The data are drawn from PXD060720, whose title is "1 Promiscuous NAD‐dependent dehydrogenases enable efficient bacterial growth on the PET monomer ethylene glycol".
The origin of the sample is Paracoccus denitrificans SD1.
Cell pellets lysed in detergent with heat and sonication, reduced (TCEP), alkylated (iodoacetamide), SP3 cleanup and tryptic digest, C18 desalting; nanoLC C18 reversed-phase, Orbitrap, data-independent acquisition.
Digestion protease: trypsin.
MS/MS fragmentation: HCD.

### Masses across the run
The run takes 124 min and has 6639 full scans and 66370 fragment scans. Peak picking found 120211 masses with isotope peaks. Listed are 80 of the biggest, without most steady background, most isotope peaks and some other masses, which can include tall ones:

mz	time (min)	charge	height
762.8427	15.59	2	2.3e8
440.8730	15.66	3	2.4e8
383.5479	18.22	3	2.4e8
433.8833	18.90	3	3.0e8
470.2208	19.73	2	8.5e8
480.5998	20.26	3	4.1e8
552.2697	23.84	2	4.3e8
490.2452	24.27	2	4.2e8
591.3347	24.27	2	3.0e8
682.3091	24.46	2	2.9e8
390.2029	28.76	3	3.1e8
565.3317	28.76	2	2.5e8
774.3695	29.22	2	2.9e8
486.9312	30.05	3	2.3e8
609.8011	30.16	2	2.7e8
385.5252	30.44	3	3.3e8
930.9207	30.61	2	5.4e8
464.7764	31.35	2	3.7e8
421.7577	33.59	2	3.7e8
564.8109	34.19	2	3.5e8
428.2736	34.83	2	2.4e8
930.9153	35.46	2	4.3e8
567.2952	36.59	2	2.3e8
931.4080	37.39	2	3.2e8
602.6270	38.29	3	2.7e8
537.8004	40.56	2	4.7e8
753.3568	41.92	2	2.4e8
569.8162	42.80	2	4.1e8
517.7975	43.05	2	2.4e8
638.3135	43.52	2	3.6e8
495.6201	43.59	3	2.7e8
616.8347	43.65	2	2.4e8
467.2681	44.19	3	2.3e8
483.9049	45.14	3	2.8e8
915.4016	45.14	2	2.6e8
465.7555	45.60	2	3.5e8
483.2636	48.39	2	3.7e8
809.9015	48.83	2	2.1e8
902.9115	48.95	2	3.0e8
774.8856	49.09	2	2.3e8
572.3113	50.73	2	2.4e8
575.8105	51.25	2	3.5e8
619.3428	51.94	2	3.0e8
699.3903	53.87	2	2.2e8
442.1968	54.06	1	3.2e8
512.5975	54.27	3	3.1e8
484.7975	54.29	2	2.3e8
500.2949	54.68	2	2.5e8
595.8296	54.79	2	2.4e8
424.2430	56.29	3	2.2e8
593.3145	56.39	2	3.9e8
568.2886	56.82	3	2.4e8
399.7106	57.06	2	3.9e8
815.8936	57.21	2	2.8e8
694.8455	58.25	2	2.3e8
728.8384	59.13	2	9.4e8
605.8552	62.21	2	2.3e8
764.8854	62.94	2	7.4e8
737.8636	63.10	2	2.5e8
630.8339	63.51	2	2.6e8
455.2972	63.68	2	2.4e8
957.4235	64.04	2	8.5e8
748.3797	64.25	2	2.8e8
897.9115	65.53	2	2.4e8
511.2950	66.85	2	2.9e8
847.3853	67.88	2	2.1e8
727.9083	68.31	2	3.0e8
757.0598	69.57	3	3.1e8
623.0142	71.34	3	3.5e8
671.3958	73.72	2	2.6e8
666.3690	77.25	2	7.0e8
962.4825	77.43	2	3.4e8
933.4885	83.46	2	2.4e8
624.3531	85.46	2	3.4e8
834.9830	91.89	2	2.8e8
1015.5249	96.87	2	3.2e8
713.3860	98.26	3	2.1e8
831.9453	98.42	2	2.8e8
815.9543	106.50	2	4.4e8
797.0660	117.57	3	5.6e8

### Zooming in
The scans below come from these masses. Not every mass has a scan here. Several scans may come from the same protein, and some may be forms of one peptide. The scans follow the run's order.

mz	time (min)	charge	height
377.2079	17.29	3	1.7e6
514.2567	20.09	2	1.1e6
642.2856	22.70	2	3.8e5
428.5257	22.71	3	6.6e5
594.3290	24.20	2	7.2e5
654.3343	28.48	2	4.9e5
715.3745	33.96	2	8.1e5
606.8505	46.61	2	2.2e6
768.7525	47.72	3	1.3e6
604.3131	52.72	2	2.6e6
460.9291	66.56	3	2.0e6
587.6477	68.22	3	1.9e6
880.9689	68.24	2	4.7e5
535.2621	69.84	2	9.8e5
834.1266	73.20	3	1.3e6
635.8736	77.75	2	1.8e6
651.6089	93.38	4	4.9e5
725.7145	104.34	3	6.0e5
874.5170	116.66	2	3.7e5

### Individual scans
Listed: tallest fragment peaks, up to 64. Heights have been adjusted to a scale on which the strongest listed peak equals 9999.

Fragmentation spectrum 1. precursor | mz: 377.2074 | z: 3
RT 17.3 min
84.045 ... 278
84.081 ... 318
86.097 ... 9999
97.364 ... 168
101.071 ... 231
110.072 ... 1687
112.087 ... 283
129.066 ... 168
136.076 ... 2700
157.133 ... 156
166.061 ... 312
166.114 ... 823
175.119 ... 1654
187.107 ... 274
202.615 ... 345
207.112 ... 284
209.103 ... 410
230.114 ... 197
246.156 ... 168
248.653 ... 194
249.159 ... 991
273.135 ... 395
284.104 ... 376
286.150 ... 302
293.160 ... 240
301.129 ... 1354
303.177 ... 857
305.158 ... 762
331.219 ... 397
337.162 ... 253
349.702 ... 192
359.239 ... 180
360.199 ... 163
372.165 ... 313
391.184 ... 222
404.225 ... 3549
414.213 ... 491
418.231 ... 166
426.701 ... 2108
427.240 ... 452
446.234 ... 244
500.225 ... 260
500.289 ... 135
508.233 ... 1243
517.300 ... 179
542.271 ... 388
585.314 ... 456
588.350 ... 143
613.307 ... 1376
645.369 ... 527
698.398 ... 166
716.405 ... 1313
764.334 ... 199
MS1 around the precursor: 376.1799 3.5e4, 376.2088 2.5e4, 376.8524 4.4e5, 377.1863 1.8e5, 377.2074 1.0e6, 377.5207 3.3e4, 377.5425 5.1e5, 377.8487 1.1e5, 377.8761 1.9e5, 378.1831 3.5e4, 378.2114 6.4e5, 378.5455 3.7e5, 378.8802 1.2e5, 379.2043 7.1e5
Proposed sequence: IYHAGAITQR
Confidence: confident, 99%
From: Putative RNA methylase (Pden_2378, A1B4M4)
Annotated peaks: 86.10 (immonium L/I), 404.23 (y(3)), 136.08 (immonium Y), 110.07 (immonium H), 175.12 (y(1)), 613.31 (b(6)), 301.13 (int YH), 716.41 (y(7)), 249.16 (a(2)), 303.18 (y(2)), 645.37 (y(6)), 414.21 (b(3)), 585.31 (a(6)), 427.24 (y(8)(2+)), 209.10 (int HA), 273.14 (int YH-CO), 542.27 (b(5)), 202.62 (y(3)(2+)), 372.17 (int YHA), 286.15 (y(2)-NH3), 112.09 (immonium R-NH3), 84.05 (immonium Q-NH3), 337.16 (int HAGA), 101.07 (immonium Q), 230.11 (int TQ), 349.70 (y(7)-H2O(2+)), 517.30 (y(4)), 129.07 (int AG), 418.23 (y(8)-H2O(2+)), 698.40 (y(7)-H2O), 588.35 (y(5)), 500.29 (y(4)-NH3)

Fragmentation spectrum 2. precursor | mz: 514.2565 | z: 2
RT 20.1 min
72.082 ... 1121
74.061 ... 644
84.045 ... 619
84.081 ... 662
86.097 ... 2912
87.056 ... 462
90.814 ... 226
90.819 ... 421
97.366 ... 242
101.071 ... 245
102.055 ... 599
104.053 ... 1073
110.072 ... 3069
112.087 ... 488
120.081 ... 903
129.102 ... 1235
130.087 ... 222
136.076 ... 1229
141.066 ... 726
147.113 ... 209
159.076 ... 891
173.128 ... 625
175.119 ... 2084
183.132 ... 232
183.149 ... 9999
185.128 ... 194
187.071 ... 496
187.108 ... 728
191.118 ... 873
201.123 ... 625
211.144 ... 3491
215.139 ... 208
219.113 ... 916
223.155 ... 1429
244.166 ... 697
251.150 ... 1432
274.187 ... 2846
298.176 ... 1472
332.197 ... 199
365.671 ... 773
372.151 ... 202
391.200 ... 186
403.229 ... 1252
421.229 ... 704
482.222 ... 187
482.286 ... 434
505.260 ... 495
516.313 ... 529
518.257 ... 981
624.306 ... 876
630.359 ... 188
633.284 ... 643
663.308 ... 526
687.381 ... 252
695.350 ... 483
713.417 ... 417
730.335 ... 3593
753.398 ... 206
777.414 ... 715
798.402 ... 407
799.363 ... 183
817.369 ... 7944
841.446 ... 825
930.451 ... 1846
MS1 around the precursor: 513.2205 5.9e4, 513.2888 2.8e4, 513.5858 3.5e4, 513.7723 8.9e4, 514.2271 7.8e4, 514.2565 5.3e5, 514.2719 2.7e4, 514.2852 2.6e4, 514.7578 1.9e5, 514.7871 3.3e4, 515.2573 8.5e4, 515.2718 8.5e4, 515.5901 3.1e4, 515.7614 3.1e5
Proposed sequence: PISPDDEVR
Confidence: confident, 99%
From: 2,3-dihydroxybenzoate-AMP ligase (Pden_2386, A1B4N1)
Annotated peaks: 183.15 (a(2)), 817.37 (y(7)), 730.34 (y(6)), 211.14 (b(2)), 86.10 (immonium L/I), 274.19 (y(2)), 175.12 (y(1)), 930.45 (y(8)), 298.18 (b(3)), 403.23 (y(3)), 72.08 (immonium V), 518.26 (y(4)), 365.67 (y(6)(2+)), 633.28 (y(5)), 173.13 (int IS-CO), 201.12 (int IS), 84.05 (immonium E-H2O), 102.06 (immonium E), 112.09 (immonium R-NH3), 799.36 (y(7)-H2O)

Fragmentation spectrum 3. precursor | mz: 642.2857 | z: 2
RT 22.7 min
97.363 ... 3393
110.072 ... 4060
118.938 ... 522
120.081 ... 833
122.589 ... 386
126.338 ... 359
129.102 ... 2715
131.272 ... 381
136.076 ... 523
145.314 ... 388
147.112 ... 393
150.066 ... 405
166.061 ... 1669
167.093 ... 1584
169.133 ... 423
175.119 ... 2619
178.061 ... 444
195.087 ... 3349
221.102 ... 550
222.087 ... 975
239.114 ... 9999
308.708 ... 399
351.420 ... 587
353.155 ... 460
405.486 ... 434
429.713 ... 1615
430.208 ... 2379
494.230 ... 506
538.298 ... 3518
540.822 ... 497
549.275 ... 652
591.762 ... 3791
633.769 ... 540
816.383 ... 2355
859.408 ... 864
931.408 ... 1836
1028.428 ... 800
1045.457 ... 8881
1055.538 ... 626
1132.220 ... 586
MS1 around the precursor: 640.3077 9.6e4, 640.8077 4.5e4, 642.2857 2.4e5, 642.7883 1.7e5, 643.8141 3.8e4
Proposed sequence: THNDYDYSIR
Confidence: confident, 99%
From: 2,3-dihydroxybenzoate-AMP ligase (Pden_2386, A1B4N1)
Annotated peaks: 239.11 (b(2)), 1045.46 (y(8)), 110.07 (immonium H), 591.76 (y(9)(2+)), 538.30 (y(4)), 175.12 (y(1)), 816.38 (y(6)), 931.41 (y(7)), 1028.43 (y(8)-NH3), 221.10 (b(2)-H2O), 633.77 (prec-NH3(2+)), 136.08 (immonium Y), 353.16 (b(3))

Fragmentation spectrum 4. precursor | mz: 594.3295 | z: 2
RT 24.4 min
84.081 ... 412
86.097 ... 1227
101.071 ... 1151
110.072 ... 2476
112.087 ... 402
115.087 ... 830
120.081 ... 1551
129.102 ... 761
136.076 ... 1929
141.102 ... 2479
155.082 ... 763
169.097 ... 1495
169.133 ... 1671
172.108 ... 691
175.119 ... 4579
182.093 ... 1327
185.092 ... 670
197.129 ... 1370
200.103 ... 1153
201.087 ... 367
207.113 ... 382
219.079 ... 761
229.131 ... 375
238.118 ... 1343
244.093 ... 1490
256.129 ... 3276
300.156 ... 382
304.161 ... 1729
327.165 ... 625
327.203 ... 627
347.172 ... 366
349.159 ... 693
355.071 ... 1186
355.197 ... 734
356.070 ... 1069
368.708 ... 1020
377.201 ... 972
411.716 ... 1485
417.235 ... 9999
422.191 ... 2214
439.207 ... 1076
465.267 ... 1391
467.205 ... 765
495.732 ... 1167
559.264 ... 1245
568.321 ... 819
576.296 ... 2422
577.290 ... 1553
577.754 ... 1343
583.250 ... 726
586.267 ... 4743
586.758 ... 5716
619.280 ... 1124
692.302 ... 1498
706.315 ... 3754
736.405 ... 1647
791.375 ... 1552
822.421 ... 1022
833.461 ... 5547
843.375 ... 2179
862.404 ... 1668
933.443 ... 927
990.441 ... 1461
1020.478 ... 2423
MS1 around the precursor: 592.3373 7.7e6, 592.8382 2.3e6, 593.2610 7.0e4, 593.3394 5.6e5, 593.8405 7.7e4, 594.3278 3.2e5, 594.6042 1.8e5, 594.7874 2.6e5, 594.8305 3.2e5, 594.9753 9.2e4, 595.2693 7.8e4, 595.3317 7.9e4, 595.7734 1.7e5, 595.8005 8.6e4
Proposed sequence: SAPVPPAPAQPR
Confidence: fairly confident, 90%
From: Putative RNA methylase (Pden_2378, A1B4M4)
Annotated peaks: 417.24 (y(8)(2+)), 833.46 (y(8)), 175.12 (y(1)), 256.13 (b(3)), 736.41 (y(7)), 238.12 (b(3)-H2O), 101.07 (immonium Q), 368.71 (y(7)(2+)), 568.32 (y(5)), 355.20 (b(4)), 327.20 (a(4)), 112.09 (immonium R-NH3)
Apparently also in the isolation window: QAFHSWEER, charge 2, m/z 595.27; its peaks: 200.10 (b(2)), 304.16 (y(2)), 347.17 (b(3)), 619.28 (y(4)), 706.32 (y(5)), 843.38 (y(6)), 990.44 (y(7))

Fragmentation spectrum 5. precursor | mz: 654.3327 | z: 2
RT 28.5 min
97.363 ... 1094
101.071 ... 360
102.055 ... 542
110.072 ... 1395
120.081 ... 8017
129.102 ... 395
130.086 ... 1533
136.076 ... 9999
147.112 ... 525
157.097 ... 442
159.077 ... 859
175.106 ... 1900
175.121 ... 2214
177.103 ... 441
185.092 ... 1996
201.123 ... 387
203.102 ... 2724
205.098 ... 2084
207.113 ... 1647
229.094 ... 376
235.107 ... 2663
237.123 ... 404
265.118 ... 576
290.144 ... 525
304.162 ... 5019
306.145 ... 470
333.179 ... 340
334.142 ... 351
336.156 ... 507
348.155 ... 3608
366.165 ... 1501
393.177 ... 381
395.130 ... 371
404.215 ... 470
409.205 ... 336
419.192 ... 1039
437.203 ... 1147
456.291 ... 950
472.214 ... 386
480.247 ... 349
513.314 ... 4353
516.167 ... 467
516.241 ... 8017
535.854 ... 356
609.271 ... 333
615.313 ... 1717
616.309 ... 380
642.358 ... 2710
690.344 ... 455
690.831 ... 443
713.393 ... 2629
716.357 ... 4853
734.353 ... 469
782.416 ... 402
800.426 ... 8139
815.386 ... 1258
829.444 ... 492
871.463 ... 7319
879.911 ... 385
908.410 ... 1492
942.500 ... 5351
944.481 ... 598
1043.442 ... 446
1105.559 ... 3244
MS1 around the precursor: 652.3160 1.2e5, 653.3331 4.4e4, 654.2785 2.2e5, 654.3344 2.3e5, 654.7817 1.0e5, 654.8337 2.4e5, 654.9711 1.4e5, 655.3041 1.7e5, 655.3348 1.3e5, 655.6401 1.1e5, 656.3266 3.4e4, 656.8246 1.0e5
Proposed sequence: TTYAASAEGPALR
Confidence: confident, 99%
From: Inositol monophosphatase (Pden_2688, A1B5I1)
Annotated peaks: 136.08 (immonium Y), 800.43 (y(8)), 871.46 (y(9)), 942.50 (y(10)), 513.31 (y(5)), 348.16 (b(3)-H2O), 1105.56 (y(11)), 203.10 (b(2)), 642.36 (y(6)), 235.11 (int YA), 713.39 (y(7)), 175.12 (y(1)), 185.09 (b(2)-H2O), 175.11 (a(2)), 207.11 (int YA-CO), 366.17 (b(3)), 437.20 (b(4)), 419.19 (b(4)-H2O), 456.29 (y(4)), 159.08 (int AS), 265.12 (int TY), 102.06 (immonium E), 336.16 (int TYA), 306.15 (int YAA), 237.12 (int TY-CO), 782.42 (y(8)-H2O), 393.18 (int YAAS), 409.21 (a(4))

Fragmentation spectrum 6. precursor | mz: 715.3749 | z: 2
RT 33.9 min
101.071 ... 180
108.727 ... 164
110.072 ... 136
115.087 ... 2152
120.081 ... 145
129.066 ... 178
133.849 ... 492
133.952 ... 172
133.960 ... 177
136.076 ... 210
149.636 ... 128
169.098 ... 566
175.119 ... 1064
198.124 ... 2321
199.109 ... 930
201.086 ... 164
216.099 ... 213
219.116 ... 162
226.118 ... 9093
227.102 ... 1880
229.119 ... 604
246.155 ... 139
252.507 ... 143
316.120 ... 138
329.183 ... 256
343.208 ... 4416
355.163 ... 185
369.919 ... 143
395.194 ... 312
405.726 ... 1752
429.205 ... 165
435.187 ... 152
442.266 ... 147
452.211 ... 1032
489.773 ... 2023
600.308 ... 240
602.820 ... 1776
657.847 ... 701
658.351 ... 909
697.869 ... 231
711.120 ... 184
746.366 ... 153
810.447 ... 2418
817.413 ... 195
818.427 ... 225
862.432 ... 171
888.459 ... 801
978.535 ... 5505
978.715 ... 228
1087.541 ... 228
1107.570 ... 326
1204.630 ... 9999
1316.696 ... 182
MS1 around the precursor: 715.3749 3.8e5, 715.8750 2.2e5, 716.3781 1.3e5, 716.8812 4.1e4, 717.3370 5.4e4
Proposed sequence: PQPEPAPLAADPAR
Confidence: confident, 99%
From: Putative RNA methylase (Pden_2378, A1B4M4)
Annotated peaks: 1204.63 (y(12)), 226.12 (b(2)), 978.54 (y(10)), 343.21 (y(3)), 810.45 (y(8)), 198.12 (a(2)), 489.77 (y(10)(2+)), 227.10 (int PE), 602.82 (y(12)(2+)), 405.73 (y(8)(2+)), 175.12 (y(1)), 452.21 (b(4)), 199.11 (int PE-CO), 658.35 (y(13)-H2O(2+) iso1), 657.85 (y(13)-H2O(2+)), 169.10 (int PA), 1107.57 (y(11)), 395.19 (int PEPA), 600.31 (y(6)), 1087.54 (b(11)), 355.16 (int QPE), 101.07 (immonium Q), 435.19 (b(4)-NH3), 246.16 (y(2))

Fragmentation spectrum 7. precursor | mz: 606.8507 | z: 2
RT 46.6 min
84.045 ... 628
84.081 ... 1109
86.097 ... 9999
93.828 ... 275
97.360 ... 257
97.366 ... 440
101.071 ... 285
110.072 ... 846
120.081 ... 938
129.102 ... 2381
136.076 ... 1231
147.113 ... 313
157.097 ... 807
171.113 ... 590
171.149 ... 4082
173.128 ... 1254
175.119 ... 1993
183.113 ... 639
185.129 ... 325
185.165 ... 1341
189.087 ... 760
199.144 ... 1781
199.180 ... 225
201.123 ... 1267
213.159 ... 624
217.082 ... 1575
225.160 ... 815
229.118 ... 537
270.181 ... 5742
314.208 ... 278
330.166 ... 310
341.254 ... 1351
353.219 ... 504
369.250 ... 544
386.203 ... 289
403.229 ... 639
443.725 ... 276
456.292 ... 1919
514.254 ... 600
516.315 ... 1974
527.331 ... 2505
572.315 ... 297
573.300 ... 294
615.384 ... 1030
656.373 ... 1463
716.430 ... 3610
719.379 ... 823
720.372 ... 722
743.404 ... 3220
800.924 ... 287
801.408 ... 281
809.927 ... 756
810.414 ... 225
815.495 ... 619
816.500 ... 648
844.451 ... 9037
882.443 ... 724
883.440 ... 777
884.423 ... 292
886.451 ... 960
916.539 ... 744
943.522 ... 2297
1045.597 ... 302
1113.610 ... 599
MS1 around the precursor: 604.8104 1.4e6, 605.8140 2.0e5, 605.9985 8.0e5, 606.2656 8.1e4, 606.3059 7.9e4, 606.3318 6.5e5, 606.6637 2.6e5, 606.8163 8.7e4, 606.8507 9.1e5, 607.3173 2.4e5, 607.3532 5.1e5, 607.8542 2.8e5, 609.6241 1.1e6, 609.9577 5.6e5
Proposed sequence: VGLVTSEAPLAR
Confidence: confident, 99%
From: Putative RNA methylase (Pden_2378, A1B4M4)
Annotated peaks: 86.10 (immonium L/I), 844.45 (y(8)), 270.18 (b(3)), 743.40 (y(7)), 527.33 (y(5)), 129.10 (a(2)), 943.52 (y(9)), 175.12 (y(1)), 456.29 (y(4)), 217.08 (int SE), 656.37 (y(6)), 341.25 (a(4)), 185.17 (int LV-CO), 201.12 (int VT), 173.13 (int VT-CO), 157.10 (b(2)), 189.09 (int TS), 183.11 (int VT-H2O), 84.05 (immonium E-H2O), 213.16 (int LV), 171.11 (int GL), 369.25 (b(4)), 353.22 (int APLA), 185.13 (int LA), 314.21 (int LVT)

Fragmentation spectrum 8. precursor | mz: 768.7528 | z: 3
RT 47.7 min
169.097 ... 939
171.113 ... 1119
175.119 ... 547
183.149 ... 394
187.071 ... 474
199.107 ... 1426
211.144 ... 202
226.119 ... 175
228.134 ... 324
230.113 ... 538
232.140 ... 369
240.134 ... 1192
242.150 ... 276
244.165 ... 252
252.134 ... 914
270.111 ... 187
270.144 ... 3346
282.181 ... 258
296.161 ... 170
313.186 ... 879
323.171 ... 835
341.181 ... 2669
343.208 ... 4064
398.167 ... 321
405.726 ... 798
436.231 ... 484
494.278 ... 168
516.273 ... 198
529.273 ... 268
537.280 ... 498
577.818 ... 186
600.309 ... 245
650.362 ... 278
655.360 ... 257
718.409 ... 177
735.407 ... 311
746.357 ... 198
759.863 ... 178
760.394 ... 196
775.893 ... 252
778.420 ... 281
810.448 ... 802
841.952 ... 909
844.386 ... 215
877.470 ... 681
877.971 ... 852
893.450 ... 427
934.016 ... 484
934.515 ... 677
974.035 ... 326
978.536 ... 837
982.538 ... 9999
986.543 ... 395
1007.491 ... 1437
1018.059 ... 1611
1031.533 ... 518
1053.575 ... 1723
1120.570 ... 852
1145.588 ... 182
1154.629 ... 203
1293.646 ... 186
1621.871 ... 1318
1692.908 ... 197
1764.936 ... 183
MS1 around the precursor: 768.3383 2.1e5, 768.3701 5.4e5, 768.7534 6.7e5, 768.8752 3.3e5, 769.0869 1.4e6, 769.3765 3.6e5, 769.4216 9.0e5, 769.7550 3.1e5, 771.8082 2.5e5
Relative to scan 6, this peptide measures about 874.50 Da heavier. The peaks in common include scan 6's y(1), y(3), y(6), y(8), y(8)(2+) and y(10).
Proposed sequence: TPAAPIAPRPQPEPAPLAADPAR
Confidence: confident, 99%
From: Putative RNA methylase (Pden_2378, A1B4M4)
Annotated peaks: 982.54 (y(19)(2+)), 343.21 (y(3)), 270.14 (b(3)), 341.18 (b(4)), 1053.58 (y(21)(2+)), 1018.06 (y(20)(2+)), 199.11 (b(2)), 240.13 (int PAA), 171.11 (a(2)), 169.10 (int PA), 252.13 (b(3)-H2O), 841.95 (y(16)(2+)), 313.19 (a(4)), 877.97 (y(17)(2+) iso1), 978.54 (y(10)), 323.17 (b(4)-H2O), 810.45 (y(8)), 405.73 (y(8)(2+)), 877.47 (y(17)(2+)), 934.52 (y(18)(2+) iso1), 175.12 (y(1)), 934.02 (y(18)(2+)), 187.07 (int AD), 183.15 (int PI-CO), 242.15 (a(3)), 529.27 (y(5)), 282.18 (int API), 600.31 (y(6)), 211.14 (int PI), 226.12 (int PQ)

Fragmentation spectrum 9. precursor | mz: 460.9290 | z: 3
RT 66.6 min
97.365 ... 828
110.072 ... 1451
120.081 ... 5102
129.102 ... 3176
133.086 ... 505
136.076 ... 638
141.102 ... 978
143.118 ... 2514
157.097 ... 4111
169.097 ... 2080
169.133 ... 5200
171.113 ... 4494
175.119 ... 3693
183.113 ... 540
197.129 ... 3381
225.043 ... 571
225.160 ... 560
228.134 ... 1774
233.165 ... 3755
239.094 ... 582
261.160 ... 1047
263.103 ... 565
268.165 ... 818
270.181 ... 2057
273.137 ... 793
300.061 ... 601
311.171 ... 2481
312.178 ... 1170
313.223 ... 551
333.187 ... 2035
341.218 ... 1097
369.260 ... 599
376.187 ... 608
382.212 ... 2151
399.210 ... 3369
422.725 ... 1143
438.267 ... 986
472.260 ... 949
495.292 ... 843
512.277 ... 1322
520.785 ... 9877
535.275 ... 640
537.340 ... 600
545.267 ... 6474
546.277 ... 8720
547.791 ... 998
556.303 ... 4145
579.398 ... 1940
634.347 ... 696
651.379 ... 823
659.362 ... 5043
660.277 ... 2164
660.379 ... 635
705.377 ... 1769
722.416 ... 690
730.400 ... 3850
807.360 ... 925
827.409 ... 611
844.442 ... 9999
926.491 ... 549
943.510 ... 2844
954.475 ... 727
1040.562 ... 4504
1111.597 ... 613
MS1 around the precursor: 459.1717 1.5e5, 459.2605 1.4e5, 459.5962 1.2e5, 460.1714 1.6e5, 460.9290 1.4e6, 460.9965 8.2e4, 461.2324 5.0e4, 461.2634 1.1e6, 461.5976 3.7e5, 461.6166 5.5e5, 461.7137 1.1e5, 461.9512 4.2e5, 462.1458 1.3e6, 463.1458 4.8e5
Proposed sequence: IGVAPVNALFSHR
Confidence: confident, 99%
From: 2,3-dihydroxybenzoate-AMP ligase (Pden_2386, A1B4N1)
Annotated peaks: 844.44 (y(7)), 520.79 (y(9)(2+)), 546.28 (y(4)), 169.13 (int PV-CO), 120.08 (immonium F), 659.36 (y(5)), 1040.56 (y(9)), 171.11 (b(2)), 556.30 (y(10)(2+)), 157.10 (int GV), 730.40 (y(6)), 233.17 (int LF-CO), 175.12 (y(1)), 197.13 (int PV), 399.21 (y(3)), 129.10 (int GV-CO), 943.51 (y(8)), 143.12 (a(2)), 311.17 (int PVN), 169.10 (int AP), 270.18 (b(3)), 228.13 (int GVA), 110.07 (immonium H), 512.28 (y(9)-NH3(2+)), 312.18 (y(2)), 422.73 (y(7)(2+)), 341.22 (b(4)), 261.16 (int LF), 547.79 (y(10)-NH3(2+)), 438.27 (b(5)), 141.10 (int AP-CO), 472.26 (y(8)(2+)), 495.29 (int PVNAL), 651.38 (b(7)), 268.17 (int VAP), 634.35 (y(12)(2+)), 722.42 (b(8)), 1111.60 (y(10)), 827.41 (y(7)-NH3), 537.34 (b(6)), 313.22 (a(4)), 926.49 (y(8)-NH3)

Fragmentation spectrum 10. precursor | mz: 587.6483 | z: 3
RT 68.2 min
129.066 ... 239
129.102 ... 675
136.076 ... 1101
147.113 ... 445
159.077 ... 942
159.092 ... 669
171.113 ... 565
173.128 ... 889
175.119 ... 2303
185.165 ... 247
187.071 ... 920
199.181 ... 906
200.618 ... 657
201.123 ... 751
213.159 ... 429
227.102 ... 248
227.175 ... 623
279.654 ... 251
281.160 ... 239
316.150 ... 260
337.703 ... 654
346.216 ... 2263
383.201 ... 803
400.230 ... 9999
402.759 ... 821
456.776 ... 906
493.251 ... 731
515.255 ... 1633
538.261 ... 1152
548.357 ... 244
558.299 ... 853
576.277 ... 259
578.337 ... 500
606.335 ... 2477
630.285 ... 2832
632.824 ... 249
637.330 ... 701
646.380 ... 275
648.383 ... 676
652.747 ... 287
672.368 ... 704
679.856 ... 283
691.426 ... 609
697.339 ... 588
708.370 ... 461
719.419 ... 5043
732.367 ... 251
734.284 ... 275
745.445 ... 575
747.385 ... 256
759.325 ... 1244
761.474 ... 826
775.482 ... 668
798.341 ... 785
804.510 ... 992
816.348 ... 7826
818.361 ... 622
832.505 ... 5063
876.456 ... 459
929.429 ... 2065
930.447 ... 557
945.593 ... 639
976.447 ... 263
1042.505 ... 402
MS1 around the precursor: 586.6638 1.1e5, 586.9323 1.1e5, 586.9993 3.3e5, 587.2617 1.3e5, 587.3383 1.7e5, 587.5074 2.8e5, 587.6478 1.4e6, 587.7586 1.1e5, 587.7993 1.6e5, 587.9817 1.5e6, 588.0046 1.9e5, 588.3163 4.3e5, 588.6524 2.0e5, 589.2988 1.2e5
Proposed sequence: AGGVAHLLLLGEDDPQR
Confidence: confident, 99%
From: 2,3-dihydroxybenzoate-AMP ligase (Pden_2386, A1B4N1)
Annotated peaks: 400.23 (y(3)), 816.35 (y(7)), 832.51 (b(9)), 719.42 (b(8)), 630.29 (y(5)), 606.34 (b(7)), 175.12 (y(1)), 929.43 (y(8)), 515.26 (y(4)), 759.33 (y(6)), 804.51 (a(9)), 159.08 (int GE-CO), 187.07 (int GE), 199.18 (int LL-CO), 383.20 (y(3)-NH3), 798.34 (y(7)-H2O), 493.25 (b(6)), 200.62 (y(3)(2+)), 945.59 (b(10)), 227.18 (int LL), 691.43 (a(8)), 171.11 (int VA), 578.34 (a(7)), 1042.51 (y(9)), 129.07 (b(2))

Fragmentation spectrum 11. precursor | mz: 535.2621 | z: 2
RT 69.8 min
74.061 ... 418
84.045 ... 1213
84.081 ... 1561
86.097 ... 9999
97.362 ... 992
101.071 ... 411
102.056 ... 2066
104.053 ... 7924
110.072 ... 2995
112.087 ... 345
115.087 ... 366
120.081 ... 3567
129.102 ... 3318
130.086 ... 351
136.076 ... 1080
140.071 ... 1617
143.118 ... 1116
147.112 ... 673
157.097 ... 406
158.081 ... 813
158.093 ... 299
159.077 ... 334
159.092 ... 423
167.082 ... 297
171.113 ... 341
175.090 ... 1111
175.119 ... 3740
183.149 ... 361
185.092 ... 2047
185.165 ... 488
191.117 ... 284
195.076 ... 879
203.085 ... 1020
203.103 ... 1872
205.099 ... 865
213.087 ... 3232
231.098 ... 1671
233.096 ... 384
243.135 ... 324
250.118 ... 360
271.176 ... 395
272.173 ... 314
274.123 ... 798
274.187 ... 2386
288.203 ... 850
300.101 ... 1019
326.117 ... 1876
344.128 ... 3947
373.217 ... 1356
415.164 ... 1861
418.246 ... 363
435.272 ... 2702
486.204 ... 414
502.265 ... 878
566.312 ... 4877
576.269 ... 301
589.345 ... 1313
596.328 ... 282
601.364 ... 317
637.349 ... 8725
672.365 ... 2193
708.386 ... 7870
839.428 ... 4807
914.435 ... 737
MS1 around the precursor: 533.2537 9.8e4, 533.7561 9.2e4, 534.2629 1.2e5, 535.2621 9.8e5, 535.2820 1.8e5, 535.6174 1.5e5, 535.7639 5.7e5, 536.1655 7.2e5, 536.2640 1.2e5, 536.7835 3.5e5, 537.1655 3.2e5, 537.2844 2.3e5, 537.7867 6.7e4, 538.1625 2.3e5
Proposed sequence: ETMAAMFLR
Confidence: confident, 99%
From: Putative RNA methylase (Pden_2378, A1B4M4)
Annotated peaks: 86.10 (immonium L/I), 637.35 (y(5)), 104.05 (immonium M), 708.39 (y(6)), 566.31 (y(4)), 839.43 (y(7)), 344.13 (b(3)-H2O), 175.12 (y(1)), 120.08 (immonium F), 213.09 (b(2)-H2O), 435.27 (y(3)), 102.06 (a(1)), 203.10 (a(2)), 415.16 (b(4)-H2O), 231.10 (b(2)), 84.05 (immonium E-H2O), 175.09 (int MA-CO), 203.09 (int MA), 205.10 (int TM-CO), 288.20 (y(2)), 274.12 (int MAA), 74.06 (immonium T), 486.20 (b(5)-H2O), 271.18 (y(2)-NH3), 233.10 (int TM), 418.25 (y(3)-NH3), 112.09 (immonium R-NH3), 158.09 (y(1)-NH3)

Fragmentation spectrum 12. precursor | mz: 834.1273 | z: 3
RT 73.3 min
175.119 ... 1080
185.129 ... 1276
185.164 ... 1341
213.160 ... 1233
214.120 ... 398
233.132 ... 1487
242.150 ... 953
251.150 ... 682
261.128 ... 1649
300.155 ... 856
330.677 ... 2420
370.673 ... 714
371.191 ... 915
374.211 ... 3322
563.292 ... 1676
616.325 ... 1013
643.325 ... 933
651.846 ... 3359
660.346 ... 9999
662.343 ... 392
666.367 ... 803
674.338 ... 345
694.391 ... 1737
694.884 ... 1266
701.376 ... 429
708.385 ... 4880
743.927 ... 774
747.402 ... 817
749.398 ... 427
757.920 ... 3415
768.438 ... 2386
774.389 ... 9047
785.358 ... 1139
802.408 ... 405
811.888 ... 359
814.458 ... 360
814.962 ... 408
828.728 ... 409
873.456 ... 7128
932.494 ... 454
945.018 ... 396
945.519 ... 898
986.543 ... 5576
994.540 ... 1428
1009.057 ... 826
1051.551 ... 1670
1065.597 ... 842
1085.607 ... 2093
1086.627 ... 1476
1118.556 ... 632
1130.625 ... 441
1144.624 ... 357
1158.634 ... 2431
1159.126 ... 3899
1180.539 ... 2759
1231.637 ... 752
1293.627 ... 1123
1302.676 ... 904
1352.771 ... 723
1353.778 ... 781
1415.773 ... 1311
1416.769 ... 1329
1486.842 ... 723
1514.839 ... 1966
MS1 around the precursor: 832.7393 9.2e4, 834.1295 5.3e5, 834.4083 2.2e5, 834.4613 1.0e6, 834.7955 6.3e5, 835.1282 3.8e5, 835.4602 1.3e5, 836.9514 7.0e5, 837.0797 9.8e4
Proposed sequence: AIGELQRPEGPPGLVIVNPPYGAR
Confidence: confident, 99%
From: Putative RNA methylase (Pden_2378, A1B4M4)
Annotated peaks: 660.35 (y(6)), 774.39 (y(7)), 873.46 (y(8)), 986.54 (y(9)), 708.39 (b(14)(2+)), 1159.13 (y(22)(2+) iso1), 757.92 (b(15)(2+)), 651.85 (b(13)(2+)), 1158.63 (y(22)(2+)), 330.68 (y(6)(2+)), 768.44 (b(7)), 1085.61 (y(10)), 1514.84 (b(15)), 563.29 (y(5)), 1051.55 (b(10)), 994.54 (b(9)), 185.16 (int LV-CO), 1416.77 (b(14) iso1), 1415.77 (b(14)), 185.13 (b(2)), 213.16 (int LV), 175.12 (y(1)), 242.15 (b(3)), 643.33 (y(6)-NH3), 371.19 (b(4)), 1302.68 (b(13)), 300.16 (int IGE), 1065.60 (y(20)(2+)), 1009.06 (y(19)(2+)), 1353.78 (y(13) iso1), 1352.77 (y(13)), 1486.84 (a(15)), 749.40 (b(15)-NH3(2+)), 814.96 (b(16)(2+) iso1), 214.12 (int VN), 945.02 (y(18)(2+)), 814.46 (b(16)(2+))

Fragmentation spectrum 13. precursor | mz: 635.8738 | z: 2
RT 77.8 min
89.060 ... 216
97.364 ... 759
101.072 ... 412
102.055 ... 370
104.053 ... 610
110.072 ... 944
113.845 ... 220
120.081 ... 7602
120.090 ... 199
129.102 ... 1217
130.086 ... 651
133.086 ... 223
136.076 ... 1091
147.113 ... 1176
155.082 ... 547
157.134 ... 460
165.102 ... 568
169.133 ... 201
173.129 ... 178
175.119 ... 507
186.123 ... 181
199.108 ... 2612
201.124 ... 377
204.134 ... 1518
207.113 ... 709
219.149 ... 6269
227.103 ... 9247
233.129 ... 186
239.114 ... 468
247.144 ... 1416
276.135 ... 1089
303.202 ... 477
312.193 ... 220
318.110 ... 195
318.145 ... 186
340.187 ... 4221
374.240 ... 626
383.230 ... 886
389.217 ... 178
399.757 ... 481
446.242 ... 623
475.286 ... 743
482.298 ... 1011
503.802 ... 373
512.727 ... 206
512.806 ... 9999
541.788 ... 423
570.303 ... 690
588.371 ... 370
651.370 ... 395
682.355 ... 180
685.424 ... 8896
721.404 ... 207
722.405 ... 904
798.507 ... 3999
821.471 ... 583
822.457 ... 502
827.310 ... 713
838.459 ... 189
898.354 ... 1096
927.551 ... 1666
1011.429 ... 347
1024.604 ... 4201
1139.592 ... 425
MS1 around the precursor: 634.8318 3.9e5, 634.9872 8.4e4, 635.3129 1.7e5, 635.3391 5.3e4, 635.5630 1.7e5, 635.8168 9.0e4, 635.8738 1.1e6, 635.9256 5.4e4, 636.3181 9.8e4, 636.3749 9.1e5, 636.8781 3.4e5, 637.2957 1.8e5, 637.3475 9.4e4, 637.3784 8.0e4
Proposed sequence: FVPELPLTAVGK
Confidence: confident, 99%
From: 2,3-dihydroxybenzoate-AMP ligase (Pden_2386, A1B4N1)
Annotated peaks: 512.81 (y(10)(2+)), 227.10 (int PE), 685.42 (y(7)), 120.08 (immonium F), 219.15 (a(2)), 340.19 (int PEL), 1024.60 (y(10)), 798.51 (y(8)), 199.11 (int PE-CO), 927.55 (y(9)), 204.13 (y(2)), 247.14 (b(2)), 129.10 (y(1)-H2O), 147.11 (y(1)), 482.30 (int PLTAV), 383.23 (int PLTA), 475.29 (y(5)), 130.09 (y(1)-NH3), 374.24 (y(4)), 399.76 (y(8)(2+)), 303.20 (y(3)), 651.37 (int PELPLT), 503.80 (y(10)-H2O(2+)), 102.06 (immonium E), 588.37 (y(6)), 312.19 (int PLT), 186.12 (y(2)-H2O)
Apparently also in the isolation window: THEQSEDAIFQLGPYTFKPAMK, charge 4, m/z 635.31; its peaks: 239.11 (b(2)), 446.24 (y(4)), 721.40 (y(6)), 822.46 (y(7)), 898.35 (b(8)), 1139.59 (y(10))

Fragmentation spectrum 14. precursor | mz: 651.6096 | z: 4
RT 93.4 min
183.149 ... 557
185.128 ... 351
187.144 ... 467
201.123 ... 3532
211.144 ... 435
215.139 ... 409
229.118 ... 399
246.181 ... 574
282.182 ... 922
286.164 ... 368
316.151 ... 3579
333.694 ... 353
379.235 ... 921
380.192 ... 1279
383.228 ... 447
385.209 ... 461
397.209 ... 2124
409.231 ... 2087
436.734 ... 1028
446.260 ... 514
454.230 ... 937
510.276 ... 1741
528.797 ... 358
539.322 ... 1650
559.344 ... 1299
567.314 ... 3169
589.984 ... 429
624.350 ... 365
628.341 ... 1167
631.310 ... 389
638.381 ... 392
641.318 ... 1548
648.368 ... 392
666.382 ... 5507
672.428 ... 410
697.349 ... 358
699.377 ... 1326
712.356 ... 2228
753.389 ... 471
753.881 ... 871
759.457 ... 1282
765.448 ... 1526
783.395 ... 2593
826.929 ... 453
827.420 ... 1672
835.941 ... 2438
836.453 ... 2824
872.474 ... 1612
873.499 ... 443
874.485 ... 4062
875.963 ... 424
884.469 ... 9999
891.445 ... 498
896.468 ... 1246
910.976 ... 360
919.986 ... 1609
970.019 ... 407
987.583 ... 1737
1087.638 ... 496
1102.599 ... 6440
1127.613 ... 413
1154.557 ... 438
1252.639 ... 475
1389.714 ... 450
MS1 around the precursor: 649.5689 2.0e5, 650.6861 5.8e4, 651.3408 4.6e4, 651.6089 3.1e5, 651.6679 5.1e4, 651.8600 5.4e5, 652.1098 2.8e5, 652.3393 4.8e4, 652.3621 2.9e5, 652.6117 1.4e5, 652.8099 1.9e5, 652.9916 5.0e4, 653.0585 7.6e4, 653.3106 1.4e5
Proposed sequence: PLADGLVVAPPALHDQLLAAMTPHR
Confidence: confident, 99%
From: Inositol monophosphatase (Pden_2688, A1B5I1)
Annotated peaks: 884.47 (y(16)(2+)), 666.38 (b(7)), 567.31 (b(6)), 783.40 (y(7)), 835.94 (y(15)(2+)), 712.36 (y(6)), 397.21 (b(4)), 409.23 (y(3)), 510.28 (y(4)), 827.42 (y(15)-NH3(2+)), 539.32 (a(6)), 919.99 (y(17)(2+)), 641.32 (y(5)), 765.45 (b(8)), 896.47 (y(8)), 454.23 (b(5)), 282.18 (b(3)), 379.24 (int PPAL), 183.15 (a(2)), 1252.64 (y(11)), 385.21 (int DGLV), 826.93 (y(15)-H2O(2+)), 1389.71 (y(12)), 211.14 (b(2)), 589.98 (y(16)(3+)), 875.96 (y(16)-NH3(2+)), 648.37 (b(7)-H2O), 910.98 (y(17)-H2O(2+)), 185.13 (int LA)

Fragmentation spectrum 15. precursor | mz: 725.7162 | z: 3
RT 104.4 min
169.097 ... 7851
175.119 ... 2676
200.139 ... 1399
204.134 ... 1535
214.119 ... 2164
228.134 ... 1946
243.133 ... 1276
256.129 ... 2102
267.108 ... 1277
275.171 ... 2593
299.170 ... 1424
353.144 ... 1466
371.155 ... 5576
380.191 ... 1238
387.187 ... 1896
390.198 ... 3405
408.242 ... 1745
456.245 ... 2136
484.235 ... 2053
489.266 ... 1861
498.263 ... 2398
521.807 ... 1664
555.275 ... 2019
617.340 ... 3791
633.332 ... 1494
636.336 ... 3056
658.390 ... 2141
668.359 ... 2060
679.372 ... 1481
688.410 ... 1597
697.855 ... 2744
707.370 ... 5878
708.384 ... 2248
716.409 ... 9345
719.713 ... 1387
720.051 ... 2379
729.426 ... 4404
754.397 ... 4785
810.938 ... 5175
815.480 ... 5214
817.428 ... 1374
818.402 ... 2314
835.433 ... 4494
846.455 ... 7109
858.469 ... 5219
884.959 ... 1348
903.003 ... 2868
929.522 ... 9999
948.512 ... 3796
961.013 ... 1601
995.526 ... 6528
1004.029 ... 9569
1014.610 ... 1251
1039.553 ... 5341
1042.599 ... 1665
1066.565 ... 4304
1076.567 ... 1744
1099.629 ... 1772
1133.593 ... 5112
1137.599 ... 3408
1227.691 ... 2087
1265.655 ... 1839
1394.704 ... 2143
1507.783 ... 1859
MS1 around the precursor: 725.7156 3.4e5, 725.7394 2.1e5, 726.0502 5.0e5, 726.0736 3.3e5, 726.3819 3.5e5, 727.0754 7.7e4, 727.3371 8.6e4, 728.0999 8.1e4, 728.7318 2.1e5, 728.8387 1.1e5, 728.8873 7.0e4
Proposed sequence: PASDLALLEQAAHEAGEIALR
Confidence: confident, 99%
From: Inositol monophosphatase (Pden_2688, A1B5I1)
Annotated peaks: 1004.03 (y(19)(2+)), 169.10 (b(2)), 846.46 (y(16)(2+)), 995.53 (y(9)), 371.16 (b(4)), 1039.55 (y(20)(2+)), 858.47 (y(8)), 810.94 (y(15)(2+)), 754.40 (y(14)(2+)), 729.43 (y(7)), 1066.57 (y(10)), 1137.60 (y(11)), 903.00 (y(17)(2+)), 697.86 (y(13)(2+)), 175.12 (y(1)), 498.26 (y(9)(2+)), 720.05 (prec-H2O(3+) iso1), 1394.70 (y(13)), 658.39 (y(6)), 456.25 (a(5)), 256.13 (b(3)), 668.36 (b(7)), 484.24 (b(5)), 555.28 (b(6)), 228.13 (a(3)), 387.19 (int ASDL), 489.27 (y(9)-H2O(2+)), 1507.78 (y(14)), 1265.66 (y(12)), 633.33 (y(12)(2+)), 353.14 (b(4)-H2O), 719.71 (prec-H2O(3+)), 267.11 (int HE), 243.13 (int LE)

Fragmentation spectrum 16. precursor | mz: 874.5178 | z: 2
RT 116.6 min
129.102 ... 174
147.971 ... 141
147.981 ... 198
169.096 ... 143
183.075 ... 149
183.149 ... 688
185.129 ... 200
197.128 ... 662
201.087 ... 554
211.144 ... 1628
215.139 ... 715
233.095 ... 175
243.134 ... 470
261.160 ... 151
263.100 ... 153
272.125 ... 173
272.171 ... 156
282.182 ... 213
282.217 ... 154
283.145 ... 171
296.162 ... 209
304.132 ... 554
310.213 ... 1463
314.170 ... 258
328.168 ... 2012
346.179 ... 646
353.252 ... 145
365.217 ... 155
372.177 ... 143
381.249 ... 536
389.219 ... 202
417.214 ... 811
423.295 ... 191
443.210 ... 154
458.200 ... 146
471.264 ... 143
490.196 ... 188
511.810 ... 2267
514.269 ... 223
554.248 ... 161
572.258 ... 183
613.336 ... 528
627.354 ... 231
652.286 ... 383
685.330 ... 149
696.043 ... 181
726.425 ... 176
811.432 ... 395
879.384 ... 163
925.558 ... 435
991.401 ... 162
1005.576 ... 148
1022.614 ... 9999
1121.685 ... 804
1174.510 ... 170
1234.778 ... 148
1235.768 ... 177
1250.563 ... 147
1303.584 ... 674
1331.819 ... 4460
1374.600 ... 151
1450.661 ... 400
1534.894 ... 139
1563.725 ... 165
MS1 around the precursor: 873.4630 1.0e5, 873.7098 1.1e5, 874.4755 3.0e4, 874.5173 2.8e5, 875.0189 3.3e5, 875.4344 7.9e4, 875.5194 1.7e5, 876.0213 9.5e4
Proposed sequence: ITMAPLVPPAVALWLR
Confidence: fairly confident, 90%
From: 2,3-dihydroxybenzoate-AMP ligase (Pden_2386, A1B4N1)
Annotated peaks: 1022.61 (y(9)), 1331.82 (y(12)), 511.81 (y(9)(2+)), 328.17 (b(3)-H2O), 211.14 (int PL), 310.21 (int PLV), 417.21 (b(4)), 1121.69 (y(10)), 215.14 (b(2)), 183.15 (int PL-CO), 197.13 (b(2)-H2O), 346.18 (b(3)), 304.13 (int TMA), 381.25 (int APLV), 925.56 (y(8)), 627.35 (b(6)), 514.27 (b(5)), 282.18 (int APL), 389.22 (a(4)), 185.13 (int AL), 726.43 (b(7)), 233.10 (int TM), 365.22 (int VPPA), 1234.78 (y(11)), 169.10 (int AP)

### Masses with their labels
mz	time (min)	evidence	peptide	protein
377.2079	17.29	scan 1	IYHAGAITQR	Putative RNA methylase (A1B4M4)
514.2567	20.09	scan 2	PISPDDEVR	2,3-dihydroxybenzoate-AMP ligase (A1B4N1)
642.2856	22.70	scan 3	THNDYDYSIR	2,3-dihydroxybenzoate-AMP ligase (A1B4N1)
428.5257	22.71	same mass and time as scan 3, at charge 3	THNDYDYSIR	2,3-dihydroxybenzoate-AMP ligase (A1B4N1)
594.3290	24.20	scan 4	SAPVPPAPAQPR	Putative RNA methylase (A1B4M4)
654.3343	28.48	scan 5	TTYAASAEGPALR	Inositol monophosphatase (A1B5I1)
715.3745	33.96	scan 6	PQPEPAPLAADPAR	Putative RNA methylase (A1B4M4)
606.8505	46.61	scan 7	VGLVTSEAPLAR	Putative RNA methylase (A1B4M4)
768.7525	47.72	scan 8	TPAAPIAPRPQPEPAPLAADPAR	Putative RNA methylase (A1B4M4)
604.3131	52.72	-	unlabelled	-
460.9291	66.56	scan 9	IGVAPVNALFSHR	2,3-dihydroxybenzoate-AMP ligase (A1B4N1)
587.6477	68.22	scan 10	AGGVAHLLLLGEDDPQR	2,3-dihydroxybenzoate-AMP ligase (A1B4N1)
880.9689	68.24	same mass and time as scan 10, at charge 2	AGGVAHLLLLGEDDPQR	2,3-dihydroxybenzoate-AMP ligase (A1B4N1)
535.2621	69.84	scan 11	ETMAAMFLR	Putative RNA methylase (A1B4M4)
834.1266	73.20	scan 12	AIGELQRPEGPPGLVIVNPPYGAR	Putative RNA methylase (A1B4M4)
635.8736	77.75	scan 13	FVPELPLTAVGK	2,3-dihydroxybenzoate-AMP ligase (A1B4N1)
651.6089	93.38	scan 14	PLADGLVVAPPALHDQLLAAMTPHR	Inositol monophosphatase (A1B5I1)
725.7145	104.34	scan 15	PASDLALLEQAAHEAGEIALR	Inositol monophosphatase (A1B5I1)
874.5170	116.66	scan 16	ITMAPLVPPAVALWLR	2,3-dihydroxybenzoate-AMP ligase (A1B4N1)

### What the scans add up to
- Scans 1, 4, 6, 7, 8, 11 and 12: 7 peptides of Putative RNA methylase (Pden_2378, A1B4M4). These scans cover residues 13-35, 135-144, 201-209, 266-277, 310-333 and 360-371 of its 399 residues.
- Scans 2, 3, 9, 10, 13 and 16: 6 peptides of 2,3-dihydroxybenzoate-AMP ligase (Pden_2386, A1B4N1). These scans cover residues 97-109, 145-161, 204-213, 274-289, 360-368 and 513-524 of its 540 residues.
- Scans 5, 14 and 15: 3 peptides of Inositol monophosphatase (Pden_2688, A1B5I1). These scans cover residues 2-22, 124-136 and 235-259 of its 273 residues.